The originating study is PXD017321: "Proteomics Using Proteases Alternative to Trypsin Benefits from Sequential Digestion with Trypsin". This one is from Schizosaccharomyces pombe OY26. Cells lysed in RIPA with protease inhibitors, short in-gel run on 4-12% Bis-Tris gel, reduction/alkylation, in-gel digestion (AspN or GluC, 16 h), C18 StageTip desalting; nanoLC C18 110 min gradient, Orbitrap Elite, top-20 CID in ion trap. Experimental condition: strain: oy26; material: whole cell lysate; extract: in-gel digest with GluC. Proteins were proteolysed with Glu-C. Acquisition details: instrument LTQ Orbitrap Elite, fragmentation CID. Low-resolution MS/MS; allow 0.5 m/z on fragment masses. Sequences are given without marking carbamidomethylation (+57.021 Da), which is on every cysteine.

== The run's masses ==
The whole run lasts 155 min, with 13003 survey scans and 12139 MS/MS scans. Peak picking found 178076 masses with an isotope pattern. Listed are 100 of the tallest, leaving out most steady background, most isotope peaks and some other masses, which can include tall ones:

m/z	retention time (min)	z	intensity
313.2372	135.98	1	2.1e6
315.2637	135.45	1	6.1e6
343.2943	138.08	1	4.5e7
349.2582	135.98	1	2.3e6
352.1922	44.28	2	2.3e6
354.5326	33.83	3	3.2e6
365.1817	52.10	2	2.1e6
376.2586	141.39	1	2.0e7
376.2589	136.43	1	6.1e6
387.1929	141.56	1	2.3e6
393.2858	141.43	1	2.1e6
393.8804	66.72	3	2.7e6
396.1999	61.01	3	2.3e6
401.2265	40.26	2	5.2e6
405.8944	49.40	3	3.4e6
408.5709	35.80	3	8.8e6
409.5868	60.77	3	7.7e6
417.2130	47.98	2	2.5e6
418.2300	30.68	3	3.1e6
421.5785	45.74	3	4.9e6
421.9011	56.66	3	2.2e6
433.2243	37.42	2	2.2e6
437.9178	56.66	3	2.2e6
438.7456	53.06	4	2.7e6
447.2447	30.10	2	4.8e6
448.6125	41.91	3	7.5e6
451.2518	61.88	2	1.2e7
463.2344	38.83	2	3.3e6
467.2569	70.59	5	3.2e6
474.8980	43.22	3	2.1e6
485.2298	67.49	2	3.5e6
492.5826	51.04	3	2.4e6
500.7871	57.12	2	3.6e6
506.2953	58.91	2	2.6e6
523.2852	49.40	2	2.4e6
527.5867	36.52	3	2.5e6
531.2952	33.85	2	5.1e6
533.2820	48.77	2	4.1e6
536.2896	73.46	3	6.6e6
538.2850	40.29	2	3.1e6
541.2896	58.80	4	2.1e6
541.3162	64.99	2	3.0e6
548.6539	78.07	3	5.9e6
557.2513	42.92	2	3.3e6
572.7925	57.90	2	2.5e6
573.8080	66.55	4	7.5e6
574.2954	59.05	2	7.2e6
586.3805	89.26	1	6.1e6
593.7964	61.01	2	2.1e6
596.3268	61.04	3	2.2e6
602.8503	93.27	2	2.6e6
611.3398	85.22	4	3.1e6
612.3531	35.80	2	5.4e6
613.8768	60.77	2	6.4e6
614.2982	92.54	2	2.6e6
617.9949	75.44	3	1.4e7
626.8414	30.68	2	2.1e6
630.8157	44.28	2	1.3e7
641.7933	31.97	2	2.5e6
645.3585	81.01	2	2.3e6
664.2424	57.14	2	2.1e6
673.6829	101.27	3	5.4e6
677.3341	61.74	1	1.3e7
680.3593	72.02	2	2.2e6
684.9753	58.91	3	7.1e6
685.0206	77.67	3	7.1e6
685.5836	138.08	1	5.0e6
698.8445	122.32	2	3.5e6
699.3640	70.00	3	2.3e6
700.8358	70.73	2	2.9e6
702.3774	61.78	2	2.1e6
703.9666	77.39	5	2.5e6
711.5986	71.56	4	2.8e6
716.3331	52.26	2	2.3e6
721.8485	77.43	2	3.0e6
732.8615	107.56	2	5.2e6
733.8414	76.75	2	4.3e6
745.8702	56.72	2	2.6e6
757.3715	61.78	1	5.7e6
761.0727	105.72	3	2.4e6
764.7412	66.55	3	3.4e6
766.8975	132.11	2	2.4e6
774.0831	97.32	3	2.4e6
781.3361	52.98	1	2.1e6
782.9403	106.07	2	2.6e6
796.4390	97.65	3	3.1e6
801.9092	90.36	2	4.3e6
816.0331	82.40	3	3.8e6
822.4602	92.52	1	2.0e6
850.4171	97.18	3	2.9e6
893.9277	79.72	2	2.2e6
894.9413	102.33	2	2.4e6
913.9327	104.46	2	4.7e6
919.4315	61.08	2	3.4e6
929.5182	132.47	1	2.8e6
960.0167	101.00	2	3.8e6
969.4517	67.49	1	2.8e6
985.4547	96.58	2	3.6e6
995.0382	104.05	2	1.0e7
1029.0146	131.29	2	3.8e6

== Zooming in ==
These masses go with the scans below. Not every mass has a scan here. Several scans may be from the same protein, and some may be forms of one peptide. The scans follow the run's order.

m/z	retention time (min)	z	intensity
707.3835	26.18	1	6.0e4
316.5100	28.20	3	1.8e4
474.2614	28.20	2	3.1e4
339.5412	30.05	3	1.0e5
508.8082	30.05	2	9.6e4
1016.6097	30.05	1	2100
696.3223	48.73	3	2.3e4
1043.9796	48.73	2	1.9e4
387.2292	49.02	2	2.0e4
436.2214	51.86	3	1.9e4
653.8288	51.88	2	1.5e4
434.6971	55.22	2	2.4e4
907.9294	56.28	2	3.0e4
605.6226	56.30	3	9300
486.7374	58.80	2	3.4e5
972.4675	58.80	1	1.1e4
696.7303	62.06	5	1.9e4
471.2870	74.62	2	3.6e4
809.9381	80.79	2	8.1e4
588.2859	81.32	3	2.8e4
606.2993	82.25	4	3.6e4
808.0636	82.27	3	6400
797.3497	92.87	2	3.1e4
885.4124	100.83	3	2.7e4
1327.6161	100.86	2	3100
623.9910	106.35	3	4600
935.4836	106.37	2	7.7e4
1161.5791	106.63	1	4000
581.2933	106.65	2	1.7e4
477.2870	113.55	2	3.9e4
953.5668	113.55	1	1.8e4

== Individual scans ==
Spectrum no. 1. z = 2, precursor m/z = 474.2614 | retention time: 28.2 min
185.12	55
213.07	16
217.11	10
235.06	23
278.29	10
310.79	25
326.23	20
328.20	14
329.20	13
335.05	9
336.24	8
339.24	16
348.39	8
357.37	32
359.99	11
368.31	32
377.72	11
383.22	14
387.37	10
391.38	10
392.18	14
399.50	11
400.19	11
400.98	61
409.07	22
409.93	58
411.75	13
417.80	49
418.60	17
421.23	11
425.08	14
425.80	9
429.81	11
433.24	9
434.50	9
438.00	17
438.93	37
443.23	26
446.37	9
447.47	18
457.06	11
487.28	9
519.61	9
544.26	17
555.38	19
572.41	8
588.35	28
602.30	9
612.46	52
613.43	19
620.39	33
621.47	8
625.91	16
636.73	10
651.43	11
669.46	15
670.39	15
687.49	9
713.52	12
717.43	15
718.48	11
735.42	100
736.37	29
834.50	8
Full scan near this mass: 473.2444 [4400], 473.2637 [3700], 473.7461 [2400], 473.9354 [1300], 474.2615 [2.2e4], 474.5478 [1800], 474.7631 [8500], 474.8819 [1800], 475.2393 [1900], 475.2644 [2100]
Best hit: LVDRKTSE, 99%
Protein: Switch-activating protein 1 (sap1, P40847)
Fragment assignments:
- y6, 735.42
- b7 2+, 400.98
- a2, 185.12
- b5, 612.46
- y7 2+, 417.80
- y5, 620.39
- b6 2+, 357.37
- y6 2+, 368.31
- y6 13C, 736.37
- y2, 235.06
- b5 13C, 613.43
- b2, 213.07
- b3, 328.20
- b6, 713.52
- y7, 834.50
- y5 13C, 621.47

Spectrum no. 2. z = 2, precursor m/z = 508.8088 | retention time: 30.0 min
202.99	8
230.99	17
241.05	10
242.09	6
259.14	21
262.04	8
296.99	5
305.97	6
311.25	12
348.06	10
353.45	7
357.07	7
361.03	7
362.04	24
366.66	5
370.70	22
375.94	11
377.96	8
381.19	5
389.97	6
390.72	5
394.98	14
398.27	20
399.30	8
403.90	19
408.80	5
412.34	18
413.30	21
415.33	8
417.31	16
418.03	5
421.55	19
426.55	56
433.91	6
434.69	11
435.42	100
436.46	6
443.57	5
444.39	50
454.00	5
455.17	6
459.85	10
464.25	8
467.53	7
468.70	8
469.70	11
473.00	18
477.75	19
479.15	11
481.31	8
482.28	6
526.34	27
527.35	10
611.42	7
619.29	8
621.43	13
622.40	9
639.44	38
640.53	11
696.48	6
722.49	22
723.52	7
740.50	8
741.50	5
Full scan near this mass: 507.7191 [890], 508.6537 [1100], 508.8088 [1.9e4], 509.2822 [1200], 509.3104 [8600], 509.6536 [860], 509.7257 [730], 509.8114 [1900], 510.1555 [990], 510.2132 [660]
Best hit: RLKKLTEE, 99%
Protein: Switch-activating protein 1 (sap1, P40847)
Fragment assignments:
- b7 2+, 435.42
- b5, 639.44
- b4, 526.34
- b6-H2O, 722.49
- y2-H2O, 259.14
- b3, 398.27
- b5-H2O, 621.43
- b5 13C, 640.53
- b4 13C, 527.35
- y3, 377.96
- y5, 619.29
- b6, 740.50
- b3-NH3, 381.19

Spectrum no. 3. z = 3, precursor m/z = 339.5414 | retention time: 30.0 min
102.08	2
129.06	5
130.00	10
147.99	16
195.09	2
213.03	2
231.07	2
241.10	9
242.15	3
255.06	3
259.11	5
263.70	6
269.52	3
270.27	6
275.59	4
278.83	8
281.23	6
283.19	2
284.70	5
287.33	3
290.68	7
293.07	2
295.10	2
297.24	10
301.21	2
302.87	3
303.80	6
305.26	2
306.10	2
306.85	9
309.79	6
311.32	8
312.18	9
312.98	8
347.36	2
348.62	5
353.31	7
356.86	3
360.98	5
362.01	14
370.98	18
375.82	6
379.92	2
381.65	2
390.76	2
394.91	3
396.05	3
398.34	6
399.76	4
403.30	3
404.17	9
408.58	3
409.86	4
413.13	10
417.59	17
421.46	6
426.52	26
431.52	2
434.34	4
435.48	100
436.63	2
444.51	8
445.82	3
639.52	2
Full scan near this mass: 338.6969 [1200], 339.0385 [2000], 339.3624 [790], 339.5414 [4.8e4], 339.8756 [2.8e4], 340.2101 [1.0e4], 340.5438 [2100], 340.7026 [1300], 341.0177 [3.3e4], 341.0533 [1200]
The same neutral mass as scan 2, at another charge and at about the same time. Recurring here: that scan's b3, b5 and b7 2+.
Best hit: RLKKLTEE, 99%
Protein: Switch-activating protein 1 (sap1, P40847)
Fragment assignments:
- b7 2+, 435.48
- b7-H2O 2+, 426.52
- b6 2+, 370.98
- y1, 147.99
- b6-H2O 2+, 362.01
- y1-H2O, 130.00
- b5-H2O 2+, 311.32
- b2, 270.27
- b3, 398.34
- b5, 639.52

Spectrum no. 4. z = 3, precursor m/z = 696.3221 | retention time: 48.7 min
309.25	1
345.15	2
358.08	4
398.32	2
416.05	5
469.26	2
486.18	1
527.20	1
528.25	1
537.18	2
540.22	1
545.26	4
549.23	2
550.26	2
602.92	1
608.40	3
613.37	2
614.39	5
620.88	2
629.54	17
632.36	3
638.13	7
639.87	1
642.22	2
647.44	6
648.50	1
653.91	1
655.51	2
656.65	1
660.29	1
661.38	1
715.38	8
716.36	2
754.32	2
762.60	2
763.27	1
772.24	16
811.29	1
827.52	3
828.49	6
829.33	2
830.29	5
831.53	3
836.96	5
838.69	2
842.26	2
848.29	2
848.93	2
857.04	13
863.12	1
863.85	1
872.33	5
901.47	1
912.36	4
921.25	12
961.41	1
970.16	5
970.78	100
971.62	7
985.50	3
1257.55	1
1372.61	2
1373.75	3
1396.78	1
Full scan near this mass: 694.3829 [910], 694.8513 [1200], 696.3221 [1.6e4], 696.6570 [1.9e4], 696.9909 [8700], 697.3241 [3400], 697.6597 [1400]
Best hit: [Acetyl]-SSQAEPSKGASNADPNEKVE, 99%
Protein: Uncharacterized protein PYUK71.03c (SPAPYUK71.03c, Q9UT00)
Fragment assignments:
- b19 2+, 970.78
- b13 2+, 629.54
- y15 2+, 772.24
- b17 2+, 857.04
- b18 2+, 921.25
- y6, 715.38
- y7, 830.29
- b4, 416.05
- b5, 545.26
- y16-H2O 2+, 827.52
- b10, 985.50
- b14, 1372.61
- y6 13C, 716.36
- b3, 345.15

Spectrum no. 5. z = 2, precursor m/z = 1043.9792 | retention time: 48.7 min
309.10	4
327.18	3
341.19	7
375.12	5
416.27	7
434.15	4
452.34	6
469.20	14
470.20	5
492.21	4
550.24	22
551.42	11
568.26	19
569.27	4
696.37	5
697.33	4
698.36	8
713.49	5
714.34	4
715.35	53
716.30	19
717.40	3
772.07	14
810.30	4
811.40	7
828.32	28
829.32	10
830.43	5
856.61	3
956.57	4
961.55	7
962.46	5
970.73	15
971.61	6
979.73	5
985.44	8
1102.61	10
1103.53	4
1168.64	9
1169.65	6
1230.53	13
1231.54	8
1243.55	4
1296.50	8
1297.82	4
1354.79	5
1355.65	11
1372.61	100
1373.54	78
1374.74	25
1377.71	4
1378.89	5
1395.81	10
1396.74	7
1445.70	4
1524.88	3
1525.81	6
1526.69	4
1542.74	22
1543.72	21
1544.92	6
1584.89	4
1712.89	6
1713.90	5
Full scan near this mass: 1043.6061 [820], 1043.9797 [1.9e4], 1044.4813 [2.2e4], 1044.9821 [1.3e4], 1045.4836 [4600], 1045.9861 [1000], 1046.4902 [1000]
The same neutral mass as scan 4, at another charge and at about the same time. The peaks in common include scan 4's b4, b10, b14, y6, y7 and y15 2+.
Best hit: [Acetyl]-SSQAEPSKGASNADPNEKVE, 99%
Protein: Uncharacterized protein PYUK71.03c (SPAPYUK71.03c, Q9UT00)
Fragment assignments:
- b14, 1372.61
- b14 13C, 1373.54
- y6, 715.35
- y15, 1542.74
- y15 13C, 1543.72
- y6 13C, 716.30
- b19 2+ or y19-H2O 2+, 970.73
- y15 2+, 772.07
- y12, 1230.53
- b14-NH3, 1355.65
- y10, 1102.61
- b12-H2O, 1168.64
- y6-NH3, 698.36
- y12 13C, 1231.54
- b10, 985.44
- b4, 416.27
- y15-NH3, 1525.81
- y7, 830.43
- y3, 375.12
- y10 13C, 1103.53
- y14, 1445.70
- y15-NH3 13C, 1526.69
- b3-H2O, 327.18

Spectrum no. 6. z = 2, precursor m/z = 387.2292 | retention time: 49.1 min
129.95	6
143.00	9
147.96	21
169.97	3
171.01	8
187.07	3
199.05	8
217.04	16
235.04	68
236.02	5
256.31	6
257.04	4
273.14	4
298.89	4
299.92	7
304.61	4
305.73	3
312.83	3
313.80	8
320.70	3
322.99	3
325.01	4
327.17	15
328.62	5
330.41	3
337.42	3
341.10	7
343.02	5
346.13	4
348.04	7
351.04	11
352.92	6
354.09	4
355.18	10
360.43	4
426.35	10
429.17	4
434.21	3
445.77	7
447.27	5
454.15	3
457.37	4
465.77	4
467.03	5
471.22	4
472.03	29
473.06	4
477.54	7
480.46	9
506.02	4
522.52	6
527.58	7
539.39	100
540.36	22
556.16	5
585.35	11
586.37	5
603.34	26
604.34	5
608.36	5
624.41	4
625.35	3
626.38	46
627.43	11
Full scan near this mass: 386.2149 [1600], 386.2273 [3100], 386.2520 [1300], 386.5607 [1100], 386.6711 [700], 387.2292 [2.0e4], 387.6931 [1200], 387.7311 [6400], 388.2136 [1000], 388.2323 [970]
Best hit: AVRVLSE, 99%
Protein: High-affinity glucose transporter ght2 (ght2, O74969)
Fragment assignments:
- b5, 539.39
- y2, 235.04
- b6, 626.38
- y5, 603.34
- b5 13C, 540.36
- y1, 147.96
- y2-H2O, 217.04
- b3, 327.17
- b6 13C, 627.43
- y5-H2O, 585.35
- b4, 426.35
- a2, 143.00
- b2, 171.01
- y3, 348.04
- y5 13C, 604.34
- y4, 447.27
- b6-H2O, 608.36
- y4-H2O, 429.17

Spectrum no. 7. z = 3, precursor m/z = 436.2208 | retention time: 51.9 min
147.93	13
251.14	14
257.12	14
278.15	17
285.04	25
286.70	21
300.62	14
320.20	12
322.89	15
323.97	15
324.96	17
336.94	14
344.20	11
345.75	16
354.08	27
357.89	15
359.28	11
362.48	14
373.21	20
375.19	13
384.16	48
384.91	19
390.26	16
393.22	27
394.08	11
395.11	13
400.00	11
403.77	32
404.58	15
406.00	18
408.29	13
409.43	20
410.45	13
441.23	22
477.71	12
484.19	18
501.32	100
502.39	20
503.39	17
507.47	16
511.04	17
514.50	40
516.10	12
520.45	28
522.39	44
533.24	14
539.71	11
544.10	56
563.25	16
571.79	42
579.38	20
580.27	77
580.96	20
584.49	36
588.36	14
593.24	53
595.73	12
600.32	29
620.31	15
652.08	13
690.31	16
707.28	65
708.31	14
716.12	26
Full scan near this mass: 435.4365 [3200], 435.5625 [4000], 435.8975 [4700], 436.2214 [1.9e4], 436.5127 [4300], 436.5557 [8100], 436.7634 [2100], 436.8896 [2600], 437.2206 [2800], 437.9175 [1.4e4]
Best hit: KLMQVNAKMDE, 99%
Protein: Switch-activating protein 1 (sap1, P40847)
Fragment assignments:
- b4, 501.32
- b10 2+, 580.27
- y6, 707.28
- y5, 593.24
- b7-H2O 2+, 384.16
- y7 2+, 403.77
- b5, 600.32
- y6 2+, 354.08
- b7 2+, 393.22
- b4 13C, 502.39
- b3, 373.21
- b4-NH3, 484.19
- b6 2+, 357.89
- y6 13C, 708.31
- b4 2+, 251.14
- y9 2+, 533.24
- b5 2+, 300.62
- y3, 394.08

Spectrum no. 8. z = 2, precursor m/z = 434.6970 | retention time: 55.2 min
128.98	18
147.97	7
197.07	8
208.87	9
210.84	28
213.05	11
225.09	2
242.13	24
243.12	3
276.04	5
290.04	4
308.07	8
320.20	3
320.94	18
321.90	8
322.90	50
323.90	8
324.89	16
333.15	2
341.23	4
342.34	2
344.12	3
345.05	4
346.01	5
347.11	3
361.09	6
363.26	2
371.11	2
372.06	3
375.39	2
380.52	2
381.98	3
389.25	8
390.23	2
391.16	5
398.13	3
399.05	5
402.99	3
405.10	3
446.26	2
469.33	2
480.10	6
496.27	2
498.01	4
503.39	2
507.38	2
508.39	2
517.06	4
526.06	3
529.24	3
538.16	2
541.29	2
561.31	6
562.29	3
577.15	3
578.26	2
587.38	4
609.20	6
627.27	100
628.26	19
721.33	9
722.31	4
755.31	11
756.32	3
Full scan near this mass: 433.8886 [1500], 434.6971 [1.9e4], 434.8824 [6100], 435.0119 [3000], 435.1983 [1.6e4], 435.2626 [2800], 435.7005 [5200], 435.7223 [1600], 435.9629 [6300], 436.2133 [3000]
Best hit: LKFGDCE, 99%
Protein: Tripeptidyl-peptidase 2 homolog (tpp2, Q9UT05)
Fragment assignments:
- y5, 627.27
- b2, 242.13
- y5 13C, 628.26
- y6, 755.31
- b6, 721.33
- b3, 389.25
- y2, 308.07
- y1, 147.97
- b5, 561.31
- y5-H2O, 609.20
- y4, 480.10
- b6 13C, 722.31
- y2-H2O, 290.04
- y6 13C, 756.32
- y3-H2O, 405.10
- b5 13C, 562.29
- b2-NH3, 225.09
- b4, 446.26
- b3 13C, 390.23

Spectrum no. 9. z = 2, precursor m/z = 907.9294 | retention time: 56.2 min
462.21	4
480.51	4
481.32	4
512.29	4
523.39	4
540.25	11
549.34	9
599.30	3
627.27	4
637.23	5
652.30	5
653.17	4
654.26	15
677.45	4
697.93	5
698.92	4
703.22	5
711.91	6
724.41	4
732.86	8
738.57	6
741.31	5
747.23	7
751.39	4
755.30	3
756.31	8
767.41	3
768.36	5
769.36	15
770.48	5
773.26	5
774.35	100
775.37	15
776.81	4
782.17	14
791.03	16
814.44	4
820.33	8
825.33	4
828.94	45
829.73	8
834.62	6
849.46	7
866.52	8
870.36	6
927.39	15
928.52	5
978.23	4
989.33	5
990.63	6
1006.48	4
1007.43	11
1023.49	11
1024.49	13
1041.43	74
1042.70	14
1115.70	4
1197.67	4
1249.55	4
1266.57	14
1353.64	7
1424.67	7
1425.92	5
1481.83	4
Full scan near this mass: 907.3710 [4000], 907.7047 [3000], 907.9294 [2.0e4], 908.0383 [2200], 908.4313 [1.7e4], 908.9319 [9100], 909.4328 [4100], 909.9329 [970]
Best hit: ASPSDKNNLNPQSAGVSE, 99%
Protein: Uncharacterized protein PYUK71.03c (SPAPYUK71.03c, Q9UT00)
Fragment assignments:
- y8, 774.35
- b10, 1041.43
- y16 2+, 828.94
- b16 2+, 791.03
- y8 13C, 775.37
- b9, 927.39
- b12, 1266.57
- b10-NH3, 1024.49
- b10-H2O, 1023.49
- y6, 549.34
- y8-H2O, 756.31
- b13, 1353.64
- b14, 1424.67
- y9-H2O, 870.36
- b9 13C, 928.52
- b12-NH3, 1249.55
- y5, 462.21
- b15, 1481.83
- b8, 814.44

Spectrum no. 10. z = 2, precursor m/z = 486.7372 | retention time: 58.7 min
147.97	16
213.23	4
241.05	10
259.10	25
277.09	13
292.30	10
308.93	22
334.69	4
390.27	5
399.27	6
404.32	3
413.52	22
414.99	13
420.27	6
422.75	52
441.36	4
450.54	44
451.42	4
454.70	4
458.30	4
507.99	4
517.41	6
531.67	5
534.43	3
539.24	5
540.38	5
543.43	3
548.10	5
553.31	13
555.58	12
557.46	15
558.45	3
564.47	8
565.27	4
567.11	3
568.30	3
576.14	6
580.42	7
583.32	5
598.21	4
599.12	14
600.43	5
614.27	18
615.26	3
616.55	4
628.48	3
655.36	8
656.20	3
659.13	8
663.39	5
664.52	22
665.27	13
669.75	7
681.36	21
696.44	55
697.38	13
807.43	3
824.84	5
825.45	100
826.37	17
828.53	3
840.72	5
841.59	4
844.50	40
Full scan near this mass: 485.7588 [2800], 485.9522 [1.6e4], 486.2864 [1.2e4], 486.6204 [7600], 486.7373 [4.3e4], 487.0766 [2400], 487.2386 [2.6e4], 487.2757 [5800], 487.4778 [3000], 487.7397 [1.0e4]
Best hit: GAYKYLEE, 99%
Protein: Large ribosomal subunit protein eL15A (rpl15, O74895) (or a close relative)
Fragment assignments:
- b7, 825.45
- b6, 696.44
- y6 2+, 422.75
- y6, 844.50
- y2-H2O, 259.10
- y5, 681.36
- b7 13C, 826.37
- y1, 147.97
- y4, 553.31
- y2, 277.09
- b6 13C, 697.38
- b3 or b5 2+, 292.30
- b4, 420.27
- y3, 390.27
- b5, 583.32
- y5-H2O, 663.39
- y7 2+, 458.30
- b7-H2O, 807.43

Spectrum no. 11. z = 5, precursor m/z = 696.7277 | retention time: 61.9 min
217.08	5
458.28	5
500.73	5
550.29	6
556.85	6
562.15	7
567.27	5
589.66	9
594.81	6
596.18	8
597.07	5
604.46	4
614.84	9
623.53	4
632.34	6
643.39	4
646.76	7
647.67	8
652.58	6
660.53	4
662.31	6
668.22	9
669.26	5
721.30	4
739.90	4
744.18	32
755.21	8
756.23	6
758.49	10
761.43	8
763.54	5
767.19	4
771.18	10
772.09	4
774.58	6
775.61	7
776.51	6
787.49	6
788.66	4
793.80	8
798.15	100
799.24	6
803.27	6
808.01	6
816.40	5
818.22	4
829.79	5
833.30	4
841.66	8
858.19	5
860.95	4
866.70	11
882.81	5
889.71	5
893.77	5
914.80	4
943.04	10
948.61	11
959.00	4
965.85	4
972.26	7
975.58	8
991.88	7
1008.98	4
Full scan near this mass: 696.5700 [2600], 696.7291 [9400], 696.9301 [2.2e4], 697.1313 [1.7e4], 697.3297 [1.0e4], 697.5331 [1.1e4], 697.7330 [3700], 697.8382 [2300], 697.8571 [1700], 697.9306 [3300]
Best hit: none found

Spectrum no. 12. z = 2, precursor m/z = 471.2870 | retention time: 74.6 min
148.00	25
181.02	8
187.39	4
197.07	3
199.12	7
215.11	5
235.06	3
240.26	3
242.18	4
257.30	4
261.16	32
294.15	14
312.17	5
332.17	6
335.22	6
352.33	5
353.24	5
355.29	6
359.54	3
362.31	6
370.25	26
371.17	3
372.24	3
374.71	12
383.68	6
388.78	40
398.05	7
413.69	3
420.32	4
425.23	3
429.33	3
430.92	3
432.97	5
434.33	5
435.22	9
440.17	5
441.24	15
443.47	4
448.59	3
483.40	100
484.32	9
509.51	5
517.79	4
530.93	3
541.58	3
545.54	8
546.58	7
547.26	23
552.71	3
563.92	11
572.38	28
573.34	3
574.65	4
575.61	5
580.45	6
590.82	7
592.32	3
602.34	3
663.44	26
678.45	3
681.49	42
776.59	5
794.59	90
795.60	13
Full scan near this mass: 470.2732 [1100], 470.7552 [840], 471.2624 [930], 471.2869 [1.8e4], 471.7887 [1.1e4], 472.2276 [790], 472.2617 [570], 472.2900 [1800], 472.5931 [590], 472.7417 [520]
Best hit: KQILPTLE, 99%
Protein: Protein phosphatase PP2A regulatory subunit A (paa1, Q9UT08)
Fragment assignments:
- b4, 483.40
- b7, 794.59
- b6, 681.49
- y2, 261.16
- y5, 572.38
- b6-H2O, 663.44
- b3, 370.25
- y1, 148.00
- y4-H2O, 441.24
- b7 13C, 795.60
- b4 13C, 484.32
- b5, 580.45
- y3, 362.31
- b3-H2O, 352.33
- b7-H2O, 776.59
- b2, 257.30
- y5 13C, 573.34
- b2-NH3, 240.26
- b3 13C, 371.17

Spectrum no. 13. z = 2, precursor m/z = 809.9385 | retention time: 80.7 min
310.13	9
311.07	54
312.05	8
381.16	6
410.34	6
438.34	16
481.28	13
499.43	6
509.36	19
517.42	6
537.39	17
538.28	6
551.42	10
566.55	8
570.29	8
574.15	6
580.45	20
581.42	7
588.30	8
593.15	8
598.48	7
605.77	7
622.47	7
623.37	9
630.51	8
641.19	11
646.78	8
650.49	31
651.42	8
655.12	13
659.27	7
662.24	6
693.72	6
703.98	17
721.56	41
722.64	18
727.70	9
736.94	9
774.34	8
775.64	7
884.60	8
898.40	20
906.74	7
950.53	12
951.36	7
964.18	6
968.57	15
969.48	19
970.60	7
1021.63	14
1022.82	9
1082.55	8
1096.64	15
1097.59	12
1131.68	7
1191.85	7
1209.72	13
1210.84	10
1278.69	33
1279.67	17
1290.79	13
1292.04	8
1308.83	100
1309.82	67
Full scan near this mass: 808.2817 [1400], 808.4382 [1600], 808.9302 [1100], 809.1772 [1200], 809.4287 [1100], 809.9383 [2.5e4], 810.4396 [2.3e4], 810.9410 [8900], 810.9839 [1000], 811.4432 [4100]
Best hit: VLKPVLAAGGDSTVYE, 99%
Protein: Protein phosphatase PP2A regulatory subunit A (paa1, Q9UT08)
Fragment assignments:
- b14, 1308.83
- b14 13C, 1309.82
- y2, 311.07
- b7, 721.56
- y13, 1278.69
- b6, 650.49
- y9, 898.40
- a5, 509.36
- y10, 969.48
- b7 13C, 722.64
- y14 2+, 703.98
- y13 13C, 1279.67
- b5, 537.39
- b4, 438.34
- b11, 1021.63
- b14-H2O, 1290.79
- b13, 1209.72
- b14 2+, 655.12
- b13 13C, 1210.84
- b11 13C, 1022.82
- y11, 1082.55
- b6 13C, 651.42
- a6, 622.47
- y5, 598.48
- b8-NH3, 775.64
- b10, 906.74
- y10 13C, 970.60
- b13-H2O, 1191.85
- b5 13C, 538.28

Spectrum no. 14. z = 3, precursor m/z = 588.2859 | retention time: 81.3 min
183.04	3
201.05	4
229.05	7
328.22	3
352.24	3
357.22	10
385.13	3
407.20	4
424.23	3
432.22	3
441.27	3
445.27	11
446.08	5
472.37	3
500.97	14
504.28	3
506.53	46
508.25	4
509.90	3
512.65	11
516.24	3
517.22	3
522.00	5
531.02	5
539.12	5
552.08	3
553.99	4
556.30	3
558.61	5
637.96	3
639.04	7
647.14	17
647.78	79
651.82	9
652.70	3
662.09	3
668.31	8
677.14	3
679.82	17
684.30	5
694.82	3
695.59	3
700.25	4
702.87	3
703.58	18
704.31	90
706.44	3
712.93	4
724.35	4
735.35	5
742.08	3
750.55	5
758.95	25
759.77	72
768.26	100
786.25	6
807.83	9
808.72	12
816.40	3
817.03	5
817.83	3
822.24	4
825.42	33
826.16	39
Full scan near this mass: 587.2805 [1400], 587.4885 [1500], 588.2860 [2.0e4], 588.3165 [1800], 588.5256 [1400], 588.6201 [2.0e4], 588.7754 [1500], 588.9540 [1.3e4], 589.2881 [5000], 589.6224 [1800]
Best hit: LDQLCDEWKARLSE, 99%
Protein: Switch-activating protein 1 (sap1, P40847)
Fragment assignments:
- y12 2+, 768.26
- y11 2+, 704.31
- y10 2+, 647.78
- y13 2+, 825.42
- y12-H2O 2+, 758.95
- y6, 703.58
- y8-H2O 2+, 500.97
- b13 2+, 808.72
- y12 3+, 512.65
- y7 2+, 445.27
- b3, 357.22
- b2, 229.05
- y4, 504.28
- y8 2+, 509.90

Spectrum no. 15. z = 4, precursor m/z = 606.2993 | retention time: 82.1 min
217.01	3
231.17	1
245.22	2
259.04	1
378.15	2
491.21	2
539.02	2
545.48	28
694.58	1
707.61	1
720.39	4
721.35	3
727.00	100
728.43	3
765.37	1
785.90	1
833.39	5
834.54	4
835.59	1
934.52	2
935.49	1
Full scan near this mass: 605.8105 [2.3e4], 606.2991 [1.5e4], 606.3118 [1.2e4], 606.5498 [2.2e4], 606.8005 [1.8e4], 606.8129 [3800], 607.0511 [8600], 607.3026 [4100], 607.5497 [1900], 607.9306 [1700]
Best hit: MIPSDYSNKFYPVDGVVPKHE, 90%
Protein: Tripeptidyl-peptidase 2 homolog (tpp2, Q9UT05)
Fragment assignments:
- y19 3+, 727.00
- a2, 217.01

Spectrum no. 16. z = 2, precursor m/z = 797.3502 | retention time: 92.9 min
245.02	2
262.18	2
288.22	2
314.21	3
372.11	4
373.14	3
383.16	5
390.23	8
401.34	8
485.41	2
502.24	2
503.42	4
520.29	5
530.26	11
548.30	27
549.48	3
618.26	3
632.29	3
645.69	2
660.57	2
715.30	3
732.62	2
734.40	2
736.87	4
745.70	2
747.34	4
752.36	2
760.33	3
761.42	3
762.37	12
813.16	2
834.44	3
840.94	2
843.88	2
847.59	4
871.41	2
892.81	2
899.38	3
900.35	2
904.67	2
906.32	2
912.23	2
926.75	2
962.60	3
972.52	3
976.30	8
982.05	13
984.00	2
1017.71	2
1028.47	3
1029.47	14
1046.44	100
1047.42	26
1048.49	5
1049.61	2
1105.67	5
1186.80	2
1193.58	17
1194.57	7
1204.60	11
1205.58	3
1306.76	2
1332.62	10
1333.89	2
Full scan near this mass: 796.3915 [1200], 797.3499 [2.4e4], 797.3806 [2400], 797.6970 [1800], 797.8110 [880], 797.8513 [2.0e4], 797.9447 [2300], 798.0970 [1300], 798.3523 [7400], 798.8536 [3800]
Best hit: SAELFPDSEEVQNE, 99%
Protein: High-affinity glucose transporter ght2 (ght2, O74969)
Fragment assignments:
- y9, 1046.44
- b5, 548.30
- y9 13C, 1047.42
- y10, 1193.58
- y9-NH3, 1029.47
- b5-H2O, 530.26
- b11, 1204.60
- b12, 1332.62
- b4, 401.34
- b9, 976.30
- y3, 390.23
- y10 13C, 1194.57
- a5, 520.29
- b4-H2O, 383.16
- b10, 1105.67
- y6, 747.34
- y3-H2O, 372.11
- b8, 847.59
- b5 13C, 549.48
- y9-H2O, 1028.47
- y5, 618.26
- y7, 834.44
- b11 13C, 1205.58
- b7, 760.33
- b3, 288.22
- y11, 1306.76
- y2, 262.18

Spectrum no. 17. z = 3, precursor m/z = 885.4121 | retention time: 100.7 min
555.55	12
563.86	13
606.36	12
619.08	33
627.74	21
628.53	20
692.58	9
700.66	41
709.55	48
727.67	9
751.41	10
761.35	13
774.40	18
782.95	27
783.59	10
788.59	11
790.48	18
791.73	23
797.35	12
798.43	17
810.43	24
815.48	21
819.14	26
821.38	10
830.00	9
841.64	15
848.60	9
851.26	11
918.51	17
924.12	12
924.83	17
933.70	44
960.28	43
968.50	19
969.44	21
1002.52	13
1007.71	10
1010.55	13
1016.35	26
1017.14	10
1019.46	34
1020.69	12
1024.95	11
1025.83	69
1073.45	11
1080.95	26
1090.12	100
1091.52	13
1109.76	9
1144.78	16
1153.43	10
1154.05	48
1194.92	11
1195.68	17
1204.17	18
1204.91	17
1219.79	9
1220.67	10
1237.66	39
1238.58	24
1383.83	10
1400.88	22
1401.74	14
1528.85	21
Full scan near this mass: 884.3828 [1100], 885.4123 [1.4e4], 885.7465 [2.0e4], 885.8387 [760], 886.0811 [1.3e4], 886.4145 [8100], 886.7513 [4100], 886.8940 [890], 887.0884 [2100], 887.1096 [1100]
Best hit: QLTKDNDPDVQYFATQALEQTND, 99%
Protein: Protein phosphatase PP2A regulatory subunit A (paa1, Q9UT08)
Fragment assignments:
- b12 2+, 709.55
- b6 or b12-H2O 2+, 700.66
- y11, 1237.66
- y9, 1019.46
- b11-H2O 2+, 619.08
- b13 2+, 782.95
- y11 13C, 1238.58
- y12, 1400.88
- b11 2+, 627.74
- y13, 1528.85
- b7, 815.48
- b17 2+, 968.50
- b21 2+, 1204.17
- y7, 790.48
- y8, 918.51
- b7-NH3, 798.43
- b20-H2O 2+, 1144.78
- y12 13C, 1401.74
- b9-NH3, 1010.55
- b10 2+, 563.86
- y9-NH3, 1002.52
- y5, 606.36
- b16-H2O 2+, 924.12
- b18 2+, 1024.95

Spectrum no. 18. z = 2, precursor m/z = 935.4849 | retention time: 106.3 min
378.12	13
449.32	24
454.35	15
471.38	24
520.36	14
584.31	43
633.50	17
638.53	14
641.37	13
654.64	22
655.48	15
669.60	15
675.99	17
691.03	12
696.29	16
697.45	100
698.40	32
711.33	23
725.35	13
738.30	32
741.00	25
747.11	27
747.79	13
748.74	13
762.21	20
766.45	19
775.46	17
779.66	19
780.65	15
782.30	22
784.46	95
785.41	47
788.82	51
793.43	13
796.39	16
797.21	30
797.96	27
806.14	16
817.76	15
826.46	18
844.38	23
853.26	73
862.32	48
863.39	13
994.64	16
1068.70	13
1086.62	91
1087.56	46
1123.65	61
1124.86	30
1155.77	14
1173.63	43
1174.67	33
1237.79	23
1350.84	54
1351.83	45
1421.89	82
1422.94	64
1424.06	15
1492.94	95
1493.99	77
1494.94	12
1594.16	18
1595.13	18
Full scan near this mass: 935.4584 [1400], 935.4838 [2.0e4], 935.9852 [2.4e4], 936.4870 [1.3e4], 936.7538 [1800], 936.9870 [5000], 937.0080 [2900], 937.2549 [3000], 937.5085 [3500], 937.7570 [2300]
Best hit: YAHVLLSPLENLAATEE, 99%
Protein: Protein phosphatase PP2A regulatory subunit A (paa1, Q9UT08)
Fragment assignments:
- b6, 697.45
- b7, 784.46
- b14, 1492.94
- y10, 1086.62
- b13, 1421.89
- b14 13C, 1493.99
- b13 13C, 1422.94
- b10, 1123.65
- b12, 1350.84
- b7 13C, 785.41
- y10 13C, 1087.56
- b12 13C, 1351.83
- y11, 1173.63
- b5, 584.31
- y11 13C, 1174.67
- b6 13C, 698.40
- b14 2+, 747.11
- y4, 449.32
- b4, 471.38
- b11, 1237.79
- b7-H2O, 766.45
- y6, 633.50
- b12 2+, 675.99
- b9, 994.64
- y5, 520.36
- y3, 378.12

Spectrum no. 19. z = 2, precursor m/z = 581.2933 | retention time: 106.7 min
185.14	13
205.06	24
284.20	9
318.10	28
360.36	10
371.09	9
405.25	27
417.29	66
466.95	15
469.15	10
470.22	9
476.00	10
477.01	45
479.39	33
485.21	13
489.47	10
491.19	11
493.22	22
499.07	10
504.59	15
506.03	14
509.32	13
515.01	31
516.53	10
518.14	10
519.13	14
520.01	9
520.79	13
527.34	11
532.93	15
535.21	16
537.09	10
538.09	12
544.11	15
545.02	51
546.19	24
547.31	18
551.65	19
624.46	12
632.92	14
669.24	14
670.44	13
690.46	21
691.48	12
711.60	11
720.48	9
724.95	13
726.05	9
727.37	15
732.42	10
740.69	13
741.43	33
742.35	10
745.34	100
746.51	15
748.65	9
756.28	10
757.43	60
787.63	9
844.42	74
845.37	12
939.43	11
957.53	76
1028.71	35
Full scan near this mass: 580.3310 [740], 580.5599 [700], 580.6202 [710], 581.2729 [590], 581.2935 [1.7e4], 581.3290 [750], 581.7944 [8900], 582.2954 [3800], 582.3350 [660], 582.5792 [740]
Best hit: GLFSPNEVIAD, 99%
Protein: Uncharacterized protein P11E10.01 (SPAP11E10.01, Q9HDZ0)
Fragment assignments:
- b7, 745.34
- b9, 957.53
- y8, 844.42
- y4, 417.29
- y7, 757.43
- y3 or b3, 318.10
- b4, 405.25
- y2, 205.06
- b7 13C, 746.51
- b7-H2O, 727.37
- y8 13C, 845.37
- b9-H2O, 939.43

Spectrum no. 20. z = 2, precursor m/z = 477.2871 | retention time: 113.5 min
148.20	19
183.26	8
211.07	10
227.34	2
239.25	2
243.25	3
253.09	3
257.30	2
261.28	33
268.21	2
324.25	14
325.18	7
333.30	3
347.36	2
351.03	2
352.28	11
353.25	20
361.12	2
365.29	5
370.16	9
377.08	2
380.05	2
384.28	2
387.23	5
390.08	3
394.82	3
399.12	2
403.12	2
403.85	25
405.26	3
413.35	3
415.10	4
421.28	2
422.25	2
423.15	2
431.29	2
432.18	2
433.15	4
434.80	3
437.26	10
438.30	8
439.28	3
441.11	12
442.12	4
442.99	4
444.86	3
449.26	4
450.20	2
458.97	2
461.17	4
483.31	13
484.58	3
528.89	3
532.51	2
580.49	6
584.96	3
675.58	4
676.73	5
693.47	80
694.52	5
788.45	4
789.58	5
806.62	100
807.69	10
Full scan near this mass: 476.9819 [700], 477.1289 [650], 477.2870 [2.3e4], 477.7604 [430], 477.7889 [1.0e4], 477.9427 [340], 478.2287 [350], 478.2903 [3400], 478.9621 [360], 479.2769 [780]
Best hit: QQIIPLLE, 99%
Protein: Protein phosphatase PP2A regulatory subunit A (paa1, Q9UT08)
Fragment assignments:
- b7, 806.62
- b6, 693.47
- y2, 261.28
- b3-NH3, 353.25
- y1, 148.20
- b4, 483.31
- b3-H2O, 352.28
- b7 13C, 807.69
- b3, 370.16
- b5, 580.49
- b7-NH3, 789.58
- b6 13C, 694.52
- b6-H2O, 675.58
- y2-H2O, 243.25
- b2-H2O, 239.25

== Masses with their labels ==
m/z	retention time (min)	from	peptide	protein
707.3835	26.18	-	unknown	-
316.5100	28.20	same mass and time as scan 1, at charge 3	LVDRKTSE	sap1
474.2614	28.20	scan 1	LVDRKTSE	sap1
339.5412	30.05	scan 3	RLKKLTEE	sap1
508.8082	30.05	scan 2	RLKKLTEE	sap1
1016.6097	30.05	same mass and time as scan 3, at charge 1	RLKKLTEE	sap1
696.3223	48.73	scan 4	[Acetyl]-SSQAEPSKGASNADPNEKVE	SPAPYUK71.03c
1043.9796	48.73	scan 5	[Acetyl]-SSQAEPSKGASNADPNEKVE	SPAPYUK71.03c
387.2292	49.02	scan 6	AVRVLSE	ght2
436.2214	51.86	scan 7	KLMQVNAKMDE	sap1
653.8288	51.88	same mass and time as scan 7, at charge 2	KLMQVNAKMDE	sap1
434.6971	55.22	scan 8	LKFGDCE	tpp2
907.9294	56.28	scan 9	ASPSDKNNLNPQSAGVSE	SPAPYUK71.03c
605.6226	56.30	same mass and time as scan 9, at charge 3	ASPSDKNNLNPQSAGVSE	SPAPYUK71.03c
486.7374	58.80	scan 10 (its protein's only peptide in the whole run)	GAYKYLEE	rpl15 (or a close relative) (rests on one peptide)
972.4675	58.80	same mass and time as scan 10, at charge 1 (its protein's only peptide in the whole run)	GAYKYLEE	rpl15 (or a close relative) (rests on one peptide)
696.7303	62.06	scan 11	unknown	-
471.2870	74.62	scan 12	KQILPTLE	paa1
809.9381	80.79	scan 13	VLKPVLAAGGDSTVYE	paa1
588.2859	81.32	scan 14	LDQLCDEWKARLSE	sap1
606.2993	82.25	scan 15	MIPSDYSNKFYPVDGVVPKHE	tpp2
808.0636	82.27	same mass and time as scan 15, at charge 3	MIPSDYSNKFYPVDGVVPKHE	tpp2
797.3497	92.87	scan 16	SAELFPDSEEVQNE	ght2
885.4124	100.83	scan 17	QLTKDNDPDVQYFATQALEQTND	paa1
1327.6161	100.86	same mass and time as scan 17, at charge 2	QLTKDNDPDVQYFATQALEQTND	paa1
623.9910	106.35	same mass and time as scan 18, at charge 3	YAHVLLSPLENLAATEE	paa1
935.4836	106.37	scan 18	YAHVLLSPLENLAATEE	paa1
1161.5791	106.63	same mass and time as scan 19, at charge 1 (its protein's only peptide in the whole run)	GLFSPNEVIAD	SPAP11E10.01 (rests on one peptide)
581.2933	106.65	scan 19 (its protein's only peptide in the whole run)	GLFSPNEVIAD	SPAP11E10.01 (rests on one peptide)
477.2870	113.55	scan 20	QQIIPLLE	paa1
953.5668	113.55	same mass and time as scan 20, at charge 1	QQIIPLLE	paa1

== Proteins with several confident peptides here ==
- Scans 1, 2, 3, 7 and 14: 4 peptides of Switch-activating protein 1 (sap1, P40847). These scans cover residues 51-58, 112-125, 149-156 and 180-190 of its 254 residues.
- Scans 4, 5 and 9: 2 peptides of Uncharacterized protein PYUK71.03c (SPAPYUK71.03c, Q9UT00). These scans cover residues 2-21 and 43-60 of its 1225 residues.
- Scans 6 and 16: 2 peptides of High-affinity glucose transporter ght2 (ght2, O74969). These scans cover residues 219-239 of its 531 residues.
- Scans 8 and 15: 2 peptides of Tripeptidyl-peptidase 2 homolog (tpp2, Q9UT05). These scans cover residues 1-21 and 974-980 of its 1218 residues.
- Scans 12, 13, 17, 18 and 20: 5 peptides of Protein phosphatase PP2A regulatory subunit A (paa1, Q9UT08). These scans cover residues 85-101, 517-524 and 544-590 of its 590 residues.